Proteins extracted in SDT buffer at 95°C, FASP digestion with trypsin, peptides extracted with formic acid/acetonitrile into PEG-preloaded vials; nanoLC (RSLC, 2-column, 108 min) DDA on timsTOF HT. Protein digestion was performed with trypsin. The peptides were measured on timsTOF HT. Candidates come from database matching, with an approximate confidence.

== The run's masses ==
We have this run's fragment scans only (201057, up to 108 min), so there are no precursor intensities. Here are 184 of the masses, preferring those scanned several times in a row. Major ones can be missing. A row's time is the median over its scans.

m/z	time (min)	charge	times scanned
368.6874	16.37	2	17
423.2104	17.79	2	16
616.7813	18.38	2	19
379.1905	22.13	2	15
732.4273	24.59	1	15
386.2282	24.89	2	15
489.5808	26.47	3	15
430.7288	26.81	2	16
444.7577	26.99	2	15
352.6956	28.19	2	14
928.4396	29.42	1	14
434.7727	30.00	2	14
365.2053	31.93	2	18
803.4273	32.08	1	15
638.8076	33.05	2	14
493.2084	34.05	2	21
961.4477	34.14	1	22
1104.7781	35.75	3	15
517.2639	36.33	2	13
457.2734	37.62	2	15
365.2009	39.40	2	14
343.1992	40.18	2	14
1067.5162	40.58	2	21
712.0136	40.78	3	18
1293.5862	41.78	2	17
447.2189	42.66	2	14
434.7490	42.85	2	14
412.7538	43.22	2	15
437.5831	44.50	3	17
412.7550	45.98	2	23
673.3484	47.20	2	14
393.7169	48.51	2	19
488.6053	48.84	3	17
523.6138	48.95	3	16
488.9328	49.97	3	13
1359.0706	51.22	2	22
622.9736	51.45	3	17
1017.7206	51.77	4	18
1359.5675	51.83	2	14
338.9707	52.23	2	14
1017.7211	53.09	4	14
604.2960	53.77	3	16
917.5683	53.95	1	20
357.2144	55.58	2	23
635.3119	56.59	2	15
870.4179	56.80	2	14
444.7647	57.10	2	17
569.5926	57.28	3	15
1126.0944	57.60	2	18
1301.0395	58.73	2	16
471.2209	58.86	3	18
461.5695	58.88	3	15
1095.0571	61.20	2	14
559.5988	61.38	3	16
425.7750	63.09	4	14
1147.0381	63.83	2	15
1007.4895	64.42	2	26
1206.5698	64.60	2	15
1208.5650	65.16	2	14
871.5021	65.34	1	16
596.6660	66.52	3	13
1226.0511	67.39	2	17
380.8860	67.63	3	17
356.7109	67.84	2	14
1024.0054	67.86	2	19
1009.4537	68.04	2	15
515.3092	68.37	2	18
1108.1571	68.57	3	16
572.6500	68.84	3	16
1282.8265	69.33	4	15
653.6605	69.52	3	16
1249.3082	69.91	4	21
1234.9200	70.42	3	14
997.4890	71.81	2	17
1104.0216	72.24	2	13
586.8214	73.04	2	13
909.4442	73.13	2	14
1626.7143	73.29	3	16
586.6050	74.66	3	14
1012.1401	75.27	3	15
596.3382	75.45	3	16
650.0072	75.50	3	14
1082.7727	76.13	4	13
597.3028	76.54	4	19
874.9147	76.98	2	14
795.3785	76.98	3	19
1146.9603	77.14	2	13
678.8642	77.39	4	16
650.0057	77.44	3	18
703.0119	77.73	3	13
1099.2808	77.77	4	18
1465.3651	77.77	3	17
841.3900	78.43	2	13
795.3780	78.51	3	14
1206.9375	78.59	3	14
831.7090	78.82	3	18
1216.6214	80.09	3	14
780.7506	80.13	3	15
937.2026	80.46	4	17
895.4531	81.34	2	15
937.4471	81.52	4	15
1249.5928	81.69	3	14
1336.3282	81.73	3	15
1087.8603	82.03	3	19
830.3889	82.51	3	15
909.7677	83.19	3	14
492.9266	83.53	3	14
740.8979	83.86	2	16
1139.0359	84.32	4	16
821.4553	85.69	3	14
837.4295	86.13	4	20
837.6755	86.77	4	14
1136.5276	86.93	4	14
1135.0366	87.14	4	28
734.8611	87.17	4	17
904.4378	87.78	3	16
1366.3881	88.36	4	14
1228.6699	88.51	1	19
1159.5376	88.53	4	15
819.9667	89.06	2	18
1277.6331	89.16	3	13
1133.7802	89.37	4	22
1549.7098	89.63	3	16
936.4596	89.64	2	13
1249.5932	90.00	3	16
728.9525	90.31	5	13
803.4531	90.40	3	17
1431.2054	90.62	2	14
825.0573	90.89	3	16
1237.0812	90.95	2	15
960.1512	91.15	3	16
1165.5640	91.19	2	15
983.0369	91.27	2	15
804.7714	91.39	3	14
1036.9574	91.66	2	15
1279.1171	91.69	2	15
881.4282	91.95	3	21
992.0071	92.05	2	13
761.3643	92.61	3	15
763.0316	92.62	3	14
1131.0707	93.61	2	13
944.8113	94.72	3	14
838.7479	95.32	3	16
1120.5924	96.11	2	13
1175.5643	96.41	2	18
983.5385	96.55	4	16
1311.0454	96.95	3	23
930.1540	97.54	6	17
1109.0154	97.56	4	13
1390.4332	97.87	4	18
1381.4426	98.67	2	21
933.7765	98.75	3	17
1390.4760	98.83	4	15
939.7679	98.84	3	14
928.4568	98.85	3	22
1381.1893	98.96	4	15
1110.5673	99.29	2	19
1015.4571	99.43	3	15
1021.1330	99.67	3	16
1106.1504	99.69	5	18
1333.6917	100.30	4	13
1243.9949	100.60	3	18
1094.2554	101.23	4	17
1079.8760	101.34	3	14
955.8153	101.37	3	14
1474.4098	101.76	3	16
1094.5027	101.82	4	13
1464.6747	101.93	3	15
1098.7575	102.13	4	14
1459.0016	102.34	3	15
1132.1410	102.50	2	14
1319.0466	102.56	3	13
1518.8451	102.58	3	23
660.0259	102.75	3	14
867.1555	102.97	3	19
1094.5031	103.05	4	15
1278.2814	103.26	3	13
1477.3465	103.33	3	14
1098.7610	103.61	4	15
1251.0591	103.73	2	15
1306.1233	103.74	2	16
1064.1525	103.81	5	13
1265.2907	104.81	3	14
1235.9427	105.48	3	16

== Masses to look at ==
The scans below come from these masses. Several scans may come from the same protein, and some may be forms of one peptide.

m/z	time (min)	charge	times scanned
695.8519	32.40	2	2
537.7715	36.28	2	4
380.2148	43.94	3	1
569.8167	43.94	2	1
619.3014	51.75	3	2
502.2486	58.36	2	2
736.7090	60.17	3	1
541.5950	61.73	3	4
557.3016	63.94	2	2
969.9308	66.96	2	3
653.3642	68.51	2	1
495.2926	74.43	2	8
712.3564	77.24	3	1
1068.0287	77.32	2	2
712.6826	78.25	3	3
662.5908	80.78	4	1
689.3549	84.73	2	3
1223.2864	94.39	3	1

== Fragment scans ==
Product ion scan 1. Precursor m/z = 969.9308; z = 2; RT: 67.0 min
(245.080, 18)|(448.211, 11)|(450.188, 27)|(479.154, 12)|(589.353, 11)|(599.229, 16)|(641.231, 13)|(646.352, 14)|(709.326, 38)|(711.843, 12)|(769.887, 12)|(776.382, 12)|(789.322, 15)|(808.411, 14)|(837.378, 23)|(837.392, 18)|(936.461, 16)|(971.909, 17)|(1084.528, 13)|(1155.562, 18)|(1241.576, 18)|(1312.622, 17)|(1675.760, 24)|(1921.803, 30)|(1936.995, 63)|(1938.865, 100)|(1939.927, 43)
Peak assignments:
y5 709.326
y6 +Q 837.378
y7 +V 936.461
y10 +SAF 1241.576
y11 +A 1312.622
y14-H2O 1675.760
b4-NH3 479.154
Possible sequences: {"MNSYMASAFVQYQENR": 0.90}

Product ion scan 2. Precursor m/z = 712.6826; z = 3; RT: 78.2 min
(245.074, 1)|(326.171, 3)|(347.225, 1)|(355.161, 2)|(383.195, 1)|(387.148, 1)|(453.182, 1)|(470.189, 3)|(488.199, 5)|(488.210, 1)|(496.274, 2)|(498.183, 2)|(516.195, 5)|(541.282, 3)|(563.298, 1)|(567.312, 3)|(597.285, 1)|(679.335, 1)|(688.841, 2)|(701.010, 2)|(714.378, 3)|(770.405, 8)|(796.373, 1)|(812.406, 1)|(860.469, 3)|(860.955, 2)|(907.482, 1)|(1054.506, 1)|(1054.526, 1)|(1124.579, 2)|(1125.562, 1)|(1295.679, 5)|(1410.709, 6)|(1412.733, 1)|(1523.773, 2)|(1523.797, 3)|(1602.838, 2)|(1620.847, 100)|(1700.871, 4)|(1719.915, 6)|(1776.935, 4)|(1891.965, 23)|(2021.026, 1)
Peak assignments:
y3 +TVK 347.225
y6 +PYY 770.405
y7 +H 907.482
y8 +F 1054.526
y9 +A 1125.562
y9²⁺ 563.298
y11 +GI 1295.679
y12 +D 1410.709
y13 +L 1523.797
y14 +P 1620.847
y15 +V 1719.915
y15²⁺ 860.469
y16 +G 1776.935
y17 +N(+0.98) 1891.965
y18 +E 2021.026
b2 +DE 245.074
b5 +N(+0.98)GV 516.195
y14-H2O 1602.838
b5-H2O 498.183
a5 488.199
PLD internal 326.171
PLDG internal 383.195
PLDGI internal 496.274
PLDGIA internal 567.312
Possible sequences: {"DEN(+0.98)GVPLDGIAFHPYYTVK": 0.98}

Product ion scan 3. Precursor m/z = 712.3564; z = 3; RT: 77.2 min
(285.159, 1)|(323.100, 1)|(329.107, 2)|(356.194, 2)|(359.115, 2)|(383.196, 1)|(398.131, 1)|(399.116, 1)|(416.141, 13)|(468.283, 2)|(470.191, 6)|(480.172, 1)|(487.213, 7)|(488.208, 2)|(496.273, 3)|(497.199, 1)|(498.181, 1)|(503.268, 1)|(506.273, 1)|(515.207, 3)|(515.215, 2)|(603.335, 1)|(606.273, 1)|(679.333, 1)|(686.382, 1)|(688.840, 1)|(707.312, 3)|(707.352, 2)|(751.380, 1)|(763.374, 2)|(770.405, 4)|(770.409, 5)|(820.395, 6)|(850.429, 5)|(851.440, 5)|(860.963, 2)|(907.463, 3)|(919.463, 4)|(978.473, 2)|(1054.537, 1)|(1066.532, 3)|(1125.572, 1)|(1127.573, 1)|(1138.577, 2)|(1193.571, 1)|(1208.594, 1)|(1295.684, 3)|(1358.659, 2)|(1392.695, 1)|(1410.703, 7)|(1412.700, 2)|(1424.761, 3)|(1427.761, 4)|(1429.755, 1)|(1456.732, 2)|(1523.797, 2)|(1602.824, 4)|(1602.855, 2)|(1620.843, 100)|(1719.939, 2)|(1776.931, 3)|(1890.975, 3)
Relative to scan 2, this peptide measures about 0.98 Da lighter. Shared peaks include that scan's y7, y8, y9, y11, y12, y13, y14 and y16. Shifted by that mass: that scan's b5 to 515.207, y17 to 1890.975.
Peak assignments:
y6 770.409
y7 +H 907.463
y8 +F 1054.537
y9 +A 1125.572
y11 +GI 1295.684
y12 +D 1410.703
y13 +L 1523.797
y14 +P 1620.843
y16 +GV 1776.931
y17 +N 1890.975
b4 416.141
b5 +V 515.207
y12-H2O 1392.695
y14-H2O 1602.824
b4-H2O 398.131
b4-NH3 399.116
b5-H2O 497.199
b5-NH3 498.181
a5 487.213
PLDGI internal 496.273
Possible sequences: {"DENGVPLDGIAFHPYYTVK": 0.99}
Likely co-fragmented peptide: NVAAFVLTQMDGR [z=2] - b4 356.194, y6 707.312, y7 820.395, y8 919.463, y9 1066.532

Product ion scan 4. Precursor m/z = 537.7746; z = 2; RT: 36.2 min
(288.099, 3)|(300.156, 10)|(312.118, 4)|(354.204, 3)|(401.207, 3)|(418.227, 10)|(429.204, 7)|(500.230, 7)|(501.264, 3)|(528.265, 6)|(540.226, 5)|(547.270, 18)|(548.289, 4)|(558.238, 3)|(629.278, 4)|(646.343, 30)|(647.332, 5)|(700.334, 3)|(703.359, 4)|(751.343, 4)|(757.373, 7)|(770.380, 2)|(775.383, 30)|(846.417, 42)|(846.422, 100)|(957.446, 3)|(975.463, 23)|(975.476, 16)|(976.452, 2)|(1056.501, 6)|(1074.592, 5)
Peak assignments:
y4 418.227
y5 +E 547.270
y6 +V 646.343
y7 +E 775.383
y8 +A 846.422
y9 +E 975.463
b3 +VEA 300.156
b4 +E 429.204
b5 +V 528.265
y4-NH3 401.207
y7-H2O 757.373
y9-H2O 957.446
Possible sequences: {"VEAEVEAEAK": 0.99}

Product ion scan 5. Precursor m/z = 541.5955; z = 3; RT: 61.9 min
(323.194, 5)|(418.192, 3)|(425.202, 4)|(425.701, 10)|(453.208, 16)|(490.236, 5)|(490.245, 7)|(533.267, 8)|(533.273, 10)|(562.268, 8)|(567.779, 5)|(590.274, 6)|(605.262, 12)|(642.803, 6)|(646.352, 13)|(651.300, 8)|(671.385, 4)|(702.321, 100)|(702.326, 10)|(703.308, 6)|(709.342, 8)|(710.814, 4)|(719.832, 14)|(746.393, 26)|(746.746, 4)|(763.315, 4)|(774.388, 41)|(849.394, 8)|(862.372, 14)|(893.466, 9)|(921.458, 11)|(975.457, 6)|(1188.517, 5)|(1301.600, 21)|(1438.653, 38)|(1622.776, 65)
Peak assignments:
y3 +WER 490.236
y4 +D 605.262
y5 +P 702.321
y6 +F 849.394
y6²⁺ 425.202
y9 +SDH 1188.517
y10 +L 1301.600
y10²⁺ 651.300
y11 +H 1438.653
y11²⁺ 719.832
b7 774.388
b8 +F 921.458
y11-H2O²⁺ 710.814
a7 746.393
a8 893.466
p 1622.776
HLSD internal 453.208
Possible sequences: {"AIHLSDHFPDWER": 0.99}
Likely co-fragmented peptide: KDWEGM(+15.99)VLLSSSPR [z=3] - y5 533.267, y6 646.352, b7 862.372, b8 975.457

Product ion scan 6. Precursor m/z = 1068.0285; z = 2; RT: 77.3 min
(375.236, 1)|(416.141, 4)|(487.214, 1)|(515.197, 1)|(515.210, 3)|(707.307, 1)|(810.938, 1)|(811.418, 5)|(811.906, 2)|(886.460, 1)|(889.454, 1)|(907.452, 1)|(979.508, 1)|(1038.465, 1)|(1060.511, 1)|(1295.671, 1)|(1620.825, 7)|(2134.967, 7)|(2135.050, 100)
The same neutral mass as scan 3, in a different charge state and at about the same time. Recurring here: scan 3's b4, b5, y7, y11 and y14.
Peak assignments:
y7 907.452
y11 1295.671
y14 +PLD 1620.825
y14²⁺ 810.938
b4 416.141
b5 +V 515.210
y7-H2O 889.454
a5 487.214
p 2135.050
Possible sequences: {"DENGVPLDGIAFHPYYTVK": 0.60}

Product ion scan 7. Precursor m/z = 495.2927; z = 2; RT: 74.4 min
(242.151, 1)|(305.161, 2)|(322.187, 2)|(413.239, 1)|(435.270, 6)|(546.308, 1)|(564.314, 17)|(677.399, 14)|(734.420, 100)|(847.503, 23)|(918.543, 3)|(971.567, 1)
Peak assignments:
y2 +FR 322.187
y3 +L 435.270
y4 +E 564.314
y5 +I 677.399
y6 +G 734.420
y2-NH3 305.161
y4-H2O 546.308
AGI internal 242.151
GIEL internal 413.239
Possible sequences: {"LAAGIELFR": 0.99}

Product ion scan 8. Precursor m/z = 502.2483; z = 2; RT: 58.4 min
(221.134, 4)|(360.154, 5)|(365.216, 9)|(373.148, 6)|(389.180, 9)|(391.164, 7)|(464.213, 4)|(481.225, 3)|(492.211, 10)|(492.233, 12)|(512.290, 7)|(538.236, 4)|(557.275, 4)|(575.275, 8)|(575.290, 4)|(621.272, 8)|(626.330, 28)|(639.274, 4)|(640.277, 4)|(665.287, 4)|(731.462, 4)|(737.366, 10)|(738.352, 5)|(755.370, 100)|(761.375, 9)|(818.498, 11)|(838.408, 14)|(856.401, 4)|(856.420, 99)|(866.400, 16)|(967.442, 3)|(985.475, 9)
Peak assignments:
y3 +FAK 365.216
y4 +F 512.290
y5 +N 626.330
y6 +E 755.370
y7 +T 856.420
b4 492.211
b5 +F 639.274
y6-H2O 737.366
y6-NH3 738.352
y7-H2O 838.408
b3-H2O 360.154
b5-H2O 621.272
a4 464.213
ENF-H2O internal 373.148
ENF internal 391.164
Possible sequences: {"FTENFFAK": 0.99}

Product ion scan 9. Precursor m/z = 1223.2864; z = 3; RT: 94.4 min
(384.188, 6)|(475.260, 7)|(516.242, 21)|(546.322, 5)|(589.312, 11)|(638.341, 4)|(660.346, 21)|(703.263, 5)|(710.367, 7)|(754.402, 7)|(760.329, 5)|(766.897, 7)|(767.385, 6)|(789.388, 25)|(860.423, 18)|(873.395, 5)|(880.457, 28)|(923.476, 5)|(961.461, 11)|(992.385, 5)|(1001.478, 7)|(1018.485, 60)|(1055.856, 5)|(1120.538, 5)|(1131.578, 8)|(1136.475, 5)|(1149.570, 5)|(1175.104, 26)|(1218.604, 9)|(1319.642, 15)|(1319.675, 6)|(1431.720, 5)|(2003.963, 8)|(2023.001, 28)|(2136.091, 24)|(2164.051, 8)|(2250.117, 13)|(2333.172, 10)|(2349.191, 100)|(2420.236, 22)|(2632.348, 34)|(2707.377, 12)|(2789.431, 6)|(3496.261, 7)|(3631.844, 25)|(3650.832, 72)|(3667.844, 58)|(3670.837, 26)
Peak assignments:
y4 475.260
y5 +N 589.312
y6 +A 660.346
y7 +E 789.388
y8 +A 860.423
y9 +T 961.461
y10 +G 1018.485
y11 +L 1131.578
y13 +ST 1319.642
y15²⁺ +NV 766.897
y23 2333.172
b5 516.242
b8 +PGP 767.385
b9 +L 880.457
b21 2023.001
b22 +L 2136.091
b23 +N 2250.117
b24 +V 2349.191
b28 2707.377
y10-NH3 1001.478
b27-H2O 2632.348
p 3667.844
Possible sequences: {"DPVFGPGPLPGTISGLASC(+57.02)QALNVSTLGTAEANNVSR": 0.90}

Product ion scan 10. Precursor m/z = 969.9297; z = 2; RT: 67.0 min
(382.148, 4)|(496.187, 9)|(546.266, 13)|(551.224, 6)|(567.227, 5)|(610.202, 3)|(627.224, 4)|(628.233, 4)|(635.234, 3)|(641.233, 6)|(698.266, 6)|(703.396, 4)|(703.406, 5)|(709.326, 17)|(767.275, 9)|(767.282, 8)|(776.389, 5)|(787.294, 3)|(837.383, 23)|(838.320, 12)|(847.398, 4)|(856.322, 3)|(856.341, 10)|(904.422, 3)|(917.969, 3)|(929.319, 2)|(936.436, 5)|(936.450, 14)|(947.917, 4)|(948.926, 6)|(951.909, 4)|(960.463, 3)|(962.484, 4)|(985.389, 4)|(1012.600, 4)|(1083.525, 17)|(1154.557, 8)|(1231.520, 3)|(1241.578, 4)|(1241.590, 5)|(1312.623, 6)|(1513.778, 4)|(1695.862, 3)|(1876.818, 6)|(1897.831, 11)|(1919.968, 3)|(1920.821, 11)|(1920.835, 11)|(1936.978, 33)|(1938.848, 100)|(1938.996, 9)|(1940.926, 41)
The same precursor as scan 1 and at about the same time. Shared peaks include that scan's y5, y6, y7, y10 and y11.
Peak assignments:
y4 546.266
y5 +Y 709.326
y6 +Q 837.383
y7 +V 936.450
y8 +F 1083.525
y9 +A 1154.557
y10 +S 1241.590
y11 +A 1312.623
y14²⁺ +SYM 847.398
y15²⁺ +N 904.422
b4 496.187
b5 +M 627.224
b6 +A 698.266
b8 +SA 856.341
b5-NH3 610.202
b7-H2O 767.282
b8-H2O 838.320
b9-H2O 985.389
p 1938.848
Possible sequences: {"MNSYMASAFVQYQENR": 0.99}

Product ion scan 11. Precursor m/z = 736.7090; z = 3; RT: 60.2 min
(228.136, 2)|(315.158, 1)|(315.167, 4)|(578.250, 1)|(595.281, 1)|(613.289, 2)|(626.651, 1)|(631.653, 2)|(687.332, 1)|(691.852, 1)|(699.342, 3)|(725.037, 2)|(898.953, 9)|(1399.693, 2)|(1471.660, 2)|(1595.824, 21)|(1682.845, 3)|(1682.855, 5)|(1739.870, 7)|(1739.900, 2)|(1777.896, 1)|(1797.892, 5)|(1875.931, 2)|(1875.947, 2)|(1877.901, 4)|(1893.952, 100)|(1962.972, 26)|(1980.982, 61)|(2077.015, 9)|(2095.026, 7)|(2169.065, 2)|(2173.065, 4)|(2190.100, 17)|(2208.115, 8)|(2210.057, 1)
Peak assignments:
y11 1399.693
y13 +PV 1595.824
y14 +S 1682.845
y15 +G 1739.870
y16²⁺ +G 898.953
y17 +P 1893.952
y18 +S 1980.982
y19 +N 2095.026
b2 +IN 228.136
b3 +S 315.167
b7 613.289
b18 1877.901
y17-H2O 1875.931
y18-H2O 1962.972
y19-H2O 2077.015
b7-H2O 595.281
p 2208.115
Possible sequences: {"INSPGGSPVQSGYIYDEIRR": 0.90}

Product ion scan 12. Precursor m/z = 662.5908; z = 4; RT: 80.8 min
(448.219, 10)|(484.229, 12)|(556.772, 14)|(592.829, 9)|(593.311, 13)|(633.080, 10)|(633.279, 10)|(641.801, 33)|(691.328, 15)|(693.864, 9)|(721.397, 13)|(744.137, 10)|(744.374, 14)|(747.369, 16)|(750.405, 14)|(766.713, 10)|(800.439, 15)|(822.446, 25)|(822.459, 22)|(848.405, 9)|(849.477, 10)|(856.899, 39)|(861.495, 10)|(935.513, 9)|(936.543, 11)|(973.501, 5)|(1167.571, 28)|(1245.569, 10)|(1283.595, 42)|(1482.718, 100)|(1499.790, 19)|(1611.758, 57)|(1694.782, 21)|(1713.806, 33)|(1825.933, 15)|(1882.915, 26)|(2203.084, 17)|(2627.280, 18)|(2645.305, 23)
Peak assignments:
y4 484.229
y6 +FL 744.374
y8 +TQ 973.501
y10 +GH 1167.571
y11²⁺ +N(+0.98) 641.801
y12²⁺ +V 691.328
y13 +T 1482.718
y14 +E 1611.758
y15²⁺ +T 856.899
y17 +GL 1882.915
b8 822.446
y11-NH3²⁺ 633.279
y15-H2O 1694.782
y15-NH3²⁺ 848.405
Possible sequences: {"TPPLWGIGLTETVN(+0.98)GHTQFLHDGR": 0.90}

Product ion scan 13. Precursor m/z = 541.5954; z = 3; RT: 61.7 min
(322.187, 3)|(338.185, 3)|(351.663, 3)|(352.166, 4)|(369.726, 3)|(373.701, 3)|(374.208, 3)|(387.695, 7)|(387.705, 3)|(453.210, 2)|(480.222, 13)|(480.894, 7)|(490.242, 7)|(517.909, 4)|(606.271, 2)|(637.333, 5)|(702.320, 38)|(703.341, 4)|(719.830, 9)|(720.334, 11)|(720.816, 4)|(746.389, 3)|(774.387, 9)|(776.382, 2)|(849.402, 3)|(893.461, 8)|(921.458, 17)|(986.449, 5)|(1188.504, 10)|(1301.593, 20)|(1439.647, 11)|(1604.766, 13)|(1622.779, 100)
The same precursor as scan 5 and at about the same time. Recurring here: that scan's b7, b8, y3, y5, y6, y9, y10 and y11²⁺.
Peak assignments:
y3 +WER 490.242
y5 +PD 702.320
y5²⁺ 351.663
y6 +F 849.402
y7 +H 986.449
y9 +SD 1188.504
y10 +L 1301.593
y11²⁺ +H 719.830
y11³⁺ 480.222
y12²⁺ +I 776.382
b3 +AIH 322.187
b6 +LSD 637.333
b7 +H 774.387
b7²⁺ 387.695
b8 +F 921.458
a8 893.461
p 1622.779
HLS internal 338.185
HLSD internal 453.210
y11²⁺ 13C 720.334
Possible sequences: {"AIHLSDHFPDWER": 0.99}

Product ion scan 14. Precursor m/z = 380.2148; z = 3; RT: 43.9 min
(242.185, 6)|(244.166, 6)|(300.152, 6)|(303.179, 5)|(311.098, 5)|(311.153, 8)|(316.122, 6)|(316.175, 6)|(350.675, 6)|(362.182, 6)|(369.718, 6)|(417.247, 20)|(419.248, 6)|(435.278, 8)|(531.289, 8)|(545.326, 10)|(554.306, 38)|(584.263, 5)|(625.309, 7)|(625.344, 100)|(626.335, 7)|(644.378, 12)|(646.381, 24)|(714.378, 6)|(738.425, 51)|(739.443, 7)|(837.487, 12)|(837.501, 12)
Peak assignments:
y3 +LER 417.247
y4 +H 554.306
y5 +A 625.344
y6 +I 738.425
y6²⁺ 369.718
y7²⁺ +V 419.248
Possible sequences: {"TAEVIAHLER": 0.99}

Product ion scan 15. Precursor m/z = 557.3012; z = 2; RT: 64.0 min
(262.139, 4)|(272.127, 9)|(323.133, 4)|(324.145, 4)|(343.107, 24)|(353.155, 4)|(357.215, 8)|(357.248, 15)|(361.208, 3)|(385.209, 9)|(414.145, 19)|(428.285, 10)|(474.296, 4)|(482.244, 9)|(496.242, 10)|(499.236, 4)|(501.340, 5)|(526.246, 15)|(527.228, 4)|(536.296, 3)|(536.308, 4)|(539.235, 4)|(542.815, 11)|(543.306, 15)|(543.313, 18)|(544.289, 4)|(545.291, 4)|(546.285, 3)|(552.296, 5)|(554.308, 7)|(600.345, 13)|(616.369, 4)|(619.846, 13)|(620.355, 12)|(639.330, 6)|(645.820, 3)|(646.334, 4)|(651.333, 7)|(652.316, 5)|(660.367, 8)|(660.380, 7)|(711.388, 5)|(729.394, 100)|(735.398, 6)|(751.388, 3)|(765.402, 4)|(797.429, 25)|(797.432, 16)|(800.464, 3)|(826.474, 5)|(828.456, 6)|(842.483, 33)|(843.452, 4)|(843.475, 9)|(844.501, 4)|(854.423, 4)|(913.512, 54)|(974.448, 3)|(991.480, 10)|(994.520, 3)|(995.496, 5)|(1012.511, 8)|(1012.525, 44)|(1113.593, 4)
Peak assignments:
y3 +PLK 357.248
y4 +A 428.285
y5 +D 543.313
y6 +W 729.394
y7 +I 842.483
y8 +A 913.512
b3 +AEA 272.127
b4 +I 385.209
y6-H2O 711.388
a4 357.215
p 1113.593
Possible sequences: {"AEAIWDAPLK": 0.99}

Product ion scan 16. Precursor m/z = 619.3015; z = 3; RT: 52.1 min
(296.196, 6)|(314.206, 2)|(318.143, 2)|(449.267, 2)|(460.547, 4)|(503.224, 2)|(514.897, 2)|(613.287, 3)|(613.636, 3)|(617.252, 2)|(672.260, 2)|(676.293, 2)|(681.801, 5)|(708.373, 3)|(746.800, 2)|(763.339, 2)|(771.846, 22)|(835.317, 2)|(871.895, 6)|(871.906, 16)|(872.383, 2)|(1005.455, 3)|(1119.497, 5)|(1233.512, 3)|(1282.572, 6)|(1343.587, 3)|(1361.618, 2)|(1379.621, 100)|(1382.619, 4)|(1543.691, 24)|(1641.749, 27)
Peak assignments:
y6 708.373
y8 +HC(+57.02) 1005.455
y8²⁺ 503.224
y10 +GG 1119.497
y11 +Y 1282.572
y12 +P 1379.621
y13²⁺ +Y 771.846
y13³⁺ 514.897
y14 +V 1641.749
y15²⁺ +T 871.906
b3 +LTV 314.206
y12-NH3²⁺ 681.801
y13-NH3²⁺ 763.339
b3-H2O 296.196
p-H2O³⁺ 613.287
PYG internal 318.143
PYGGHC(+57.02) internal 672.260
Possible sequences: {"LTVYPYGGHC(+57.02)GNLNYK": 0.99}

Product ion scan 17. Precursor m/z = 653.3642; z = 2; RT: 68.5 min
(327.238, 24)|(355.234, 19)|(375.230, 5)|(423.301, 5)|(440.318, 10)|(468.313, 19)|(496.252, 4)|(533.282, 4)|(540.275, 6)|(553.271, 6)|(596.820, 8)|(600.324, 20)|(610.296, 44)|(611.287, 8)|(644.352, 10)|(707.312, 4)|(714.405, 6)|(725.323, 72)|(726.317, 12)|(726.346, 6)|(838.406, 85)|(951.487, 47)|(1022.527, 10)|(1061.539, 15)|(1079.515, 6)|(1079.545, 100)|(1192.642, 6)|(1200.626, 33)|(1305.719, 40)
Peak assignments:
y4 496.252
y5 +G 553.271
y6 +G 610.296
y7 +D 725.323
y8 +L 838.406
y9 +L 951.487
y10 +A 1022.527
y11 +G 1079.545
y11²⁺ 540.275
y12 +I 1192.642
y12²⁺ 596.820
b4 355.234
b5 +L 468.313
y7-H2O 707.312
y11-H2O 1061.539
a4 327.238
p-H2O²⁺ 644.352
p 1305.719
Possible sequences: {"LIGALLDGGYSAR": 0.99}

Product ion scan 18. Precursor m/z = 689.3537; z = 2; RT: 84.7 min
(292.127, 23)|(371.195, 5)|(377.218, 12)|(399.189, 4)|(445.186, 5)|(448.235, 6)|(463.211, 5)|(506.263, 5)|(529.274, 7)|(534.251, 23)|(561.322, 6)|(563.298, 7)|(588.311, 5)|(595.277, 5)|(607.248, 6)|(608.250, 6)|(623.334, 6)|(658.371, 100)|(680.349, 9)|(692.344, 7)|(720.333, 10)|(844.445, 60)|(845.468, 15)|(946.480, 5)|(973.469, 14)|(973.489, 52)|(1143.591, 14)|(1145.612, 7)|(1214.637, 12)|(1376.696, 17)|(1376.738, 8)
Peak assignments:
y3 +LC(+57.02)R 448.235
y4 +L 561.322
y5 +P 658.371
y6 +W 844.445
y7 +E 973.489
y9 +GI 1143.591
y10 +A 1214.637
b3 +YAG 292.127
b5 +IE 534.251
b6 +W 720.333
y9-H2O²⁺ 563.298
a5 506.263
p-H2O²⁺ 680.349
Possible sequences: {"YAGIEWPLLC(+57.02)R": 0.99}

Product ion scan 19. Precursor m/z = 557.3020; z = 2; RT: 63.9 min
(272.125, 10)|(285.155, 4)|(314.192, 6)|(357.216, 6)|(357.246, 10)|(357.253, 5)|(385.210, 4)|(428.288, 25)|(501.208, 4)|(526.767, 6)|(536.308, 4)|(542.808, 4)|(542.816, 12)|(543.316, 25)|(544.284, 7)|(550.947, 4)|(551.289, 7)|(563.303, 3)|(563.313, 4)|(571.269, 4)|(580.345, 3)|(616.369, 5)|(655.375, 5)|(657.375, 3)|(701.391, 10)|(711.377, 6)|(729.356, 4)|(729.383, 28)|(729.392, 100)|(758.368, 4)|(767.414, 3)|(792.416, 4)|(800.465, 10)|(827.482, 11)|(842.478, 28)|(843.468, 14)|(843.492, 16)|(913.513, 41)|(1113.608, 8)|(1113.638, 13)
Same precursor as scan 15 and at about the same time. Recurring here: scan 15's b3, b4, y3, y4, y5, y6, y7 and y8.
Peak assignments:
y3 +PLK 357.246
y4 +A 428.288
y5 +D 543.316
y6 +W 729.392
y7 +I 842.478
y8 +A 913.513
b3 +AEA 272.125
b4 +I 385.210
y6-H2O 711.377
a4 357.216
Possible sequences: {"AEAIWDAPLK": 0.99}

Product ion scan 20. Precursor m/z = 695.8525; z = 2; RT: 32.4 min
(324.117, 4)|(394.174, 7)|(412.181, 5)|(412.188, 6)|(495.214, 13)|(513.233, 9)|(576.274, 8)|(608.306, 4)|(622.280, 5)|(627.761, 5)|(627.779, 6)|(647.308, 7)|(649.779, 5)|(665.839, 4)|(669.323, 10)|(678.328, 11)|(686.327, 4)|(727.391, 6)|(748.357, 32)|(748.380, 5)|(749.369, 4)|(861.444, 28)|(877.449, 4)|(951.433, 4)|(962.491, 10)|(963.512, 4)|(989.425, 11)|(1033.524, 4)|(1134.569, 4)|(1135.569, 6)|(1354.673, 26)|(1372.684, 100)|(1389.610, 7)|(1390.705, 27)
Peak assignments:
y5 576.274
y6 +A 647.308
y7 +T 748.357
y8 +L 861.444
y9 +T 962.491
y10 +A 1033.524
y11 +T 1134.569
b4-NH3 412.181
b5-NH3 513.233
y11 13C 1135.569
Possible sequences: {"QQTATLTANDATR": 0.99}

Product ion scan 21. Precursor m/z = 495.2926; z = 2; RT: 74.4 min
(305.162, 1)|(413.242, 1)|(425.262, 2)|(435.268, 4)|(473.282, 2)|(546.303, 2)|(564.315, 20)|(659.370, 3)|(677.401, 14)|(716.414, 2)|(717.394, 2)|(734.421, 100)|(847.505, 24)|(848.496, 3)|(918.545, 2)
Same precursor as scan 7 and at about the same time. Shared peaks include scan 7's y3, y4, y5 and y6.
Peak assignments:
y3 +LFR 435.268
y4 +E 564.315
y5 +I 677.401
y6 +G 734.421
y2-NH3 305.162
y4-H2O 546.303
y6-H2O 716.414
y6-NH3 717.394
GIEL internal 413.242
Possible sequences: {"LAAGIELFR": 0.99}

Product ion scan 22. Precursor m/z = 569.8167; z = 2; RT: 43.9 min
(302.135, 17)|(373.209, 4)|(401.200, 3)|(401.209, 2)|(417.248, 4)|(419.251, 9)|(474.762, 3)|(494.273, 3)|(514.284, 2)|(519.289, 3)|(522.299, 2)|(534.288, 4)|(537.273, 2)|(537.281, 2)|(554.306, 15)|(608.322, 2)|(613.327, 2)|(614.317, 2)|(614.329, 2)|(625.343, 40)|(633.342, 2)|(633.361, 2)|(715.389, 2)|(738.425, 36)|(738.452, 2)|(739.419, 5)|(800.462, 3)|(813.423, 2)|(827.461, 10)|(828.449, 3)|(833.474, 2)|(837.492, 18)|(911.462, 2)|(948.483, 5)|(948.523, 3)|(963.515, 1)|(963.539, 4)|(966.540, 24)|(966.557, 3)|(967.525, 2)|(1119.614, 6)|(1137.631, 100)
Same neutral mass as scan 14, at another charge and at about the same time. Recurring here: that scan's y3, y4, y5, y6 and y7²⁺.
Peak assignments:
y3 +LER 417.248
y4 +H 554.306
y5 +A 625.343
y6 +I 738.425
y7 +V 837.492
y7²⁺ 419.251
y8 +E 966.540
y9²⁺ +A 519.289
b3 +TAE 302.135
b4 +V 401.200
b5 +I 514.284
y4-NH3 537.281
y5-NH3 608.322
y8-H2O 948.523
y8-H2O²⁺ 474.762
a4 373.209
Possible sequences: {"TAEVIAHLER": 0.99}

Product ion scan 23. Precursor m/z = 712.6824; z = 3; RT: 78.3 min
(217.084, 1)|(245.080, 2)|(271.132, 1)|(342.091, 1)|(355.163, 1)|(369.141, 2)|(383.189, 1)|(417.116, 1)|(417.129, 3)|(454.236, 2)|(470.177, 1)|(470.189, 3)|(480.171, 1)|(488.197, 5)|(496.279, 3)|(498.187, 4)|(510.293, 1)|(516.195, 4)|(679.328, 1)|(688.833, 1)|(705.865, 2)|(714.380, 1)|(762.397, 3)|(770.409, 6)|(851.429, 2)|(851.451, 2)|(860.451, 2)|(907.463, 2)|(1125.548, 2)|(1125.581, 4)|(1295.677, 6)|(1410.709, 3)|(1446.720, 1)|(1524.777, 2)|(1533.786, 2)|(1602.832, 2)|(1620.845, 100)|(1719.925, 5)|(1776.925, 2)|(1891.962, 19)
The same precursor as scan 2 and at about the same time. Recurring here: scan 2's y9, y11, y12, y14, y15, y15²⁺, y16 and y17.
Peak assignments:
y4 510.293
y6 +PY 770.409
y7 +H 907.463
y7²⁺ 454.236
y9 +AF 1125.581
y11 +GI 1295.677
y12 +D 1410.709
y12²⁺ 705.865
y13²⁺ +L 762.397
y14 +P 1620.845
y15 +V 1719.925
y15²⁺ 860.451
y16 +G 1776.925
y17 +N(+0.98) 1891.962
b2 +DE 245.080
b4 +N(+0.98)G 417.129
b5 +V 516.195
y14-H2O 1602.832
y15-H2O²⁺ 851.451
b3-H2O 342.091
b5-H2O 498.187
a2 217.084
a5 488.197
PLDGI internal 496.279
Possible sequences: {"DEN(+0.98)GVPLDGIAFHPYYTVK": 0.98}

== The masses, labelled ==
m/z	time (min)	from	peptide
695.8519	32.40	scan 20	QQTATLTANDATR
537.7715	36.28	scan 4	VEAEVEAEAK
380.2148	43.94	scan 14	TAEVIAHLER
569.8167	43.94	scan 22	TAEVIAHLER
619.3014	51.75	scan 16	LTVYPYGGHC(+57.02)GNLNYK
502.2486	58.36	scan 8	FTENFFAK
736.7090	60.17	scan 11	INSPGGSPVQSGYIYDEIRR
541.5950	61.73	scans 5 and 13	AIHLSDHFPDWER
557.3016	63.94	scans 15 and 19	AEAIWDAPLK
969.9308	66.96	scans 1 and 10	MNSYMASAFVQYQENR
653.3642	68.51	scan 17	LIGALLDGGYSAR
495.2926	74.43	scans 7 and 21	LAAGIELFR
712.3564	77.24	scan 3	DENGVPLDGIAFHPYYTVK
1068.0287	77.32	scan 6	DENGVPLDGIAFHPYYTVK (uncertain)
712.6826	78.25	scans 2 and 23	DEN(+0.98)GVPLDGIAFHPYYTVK
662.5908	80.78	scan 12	TPPLWGIGLTETVN(+0.98)GHTQFLHDGR
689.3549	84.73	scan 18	YAGIEWPLLC(+57.02)R
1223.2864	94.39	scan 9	DPVFGPGPLPGTISGLASC(+57.02)QALNVSTLGTAEANNVSR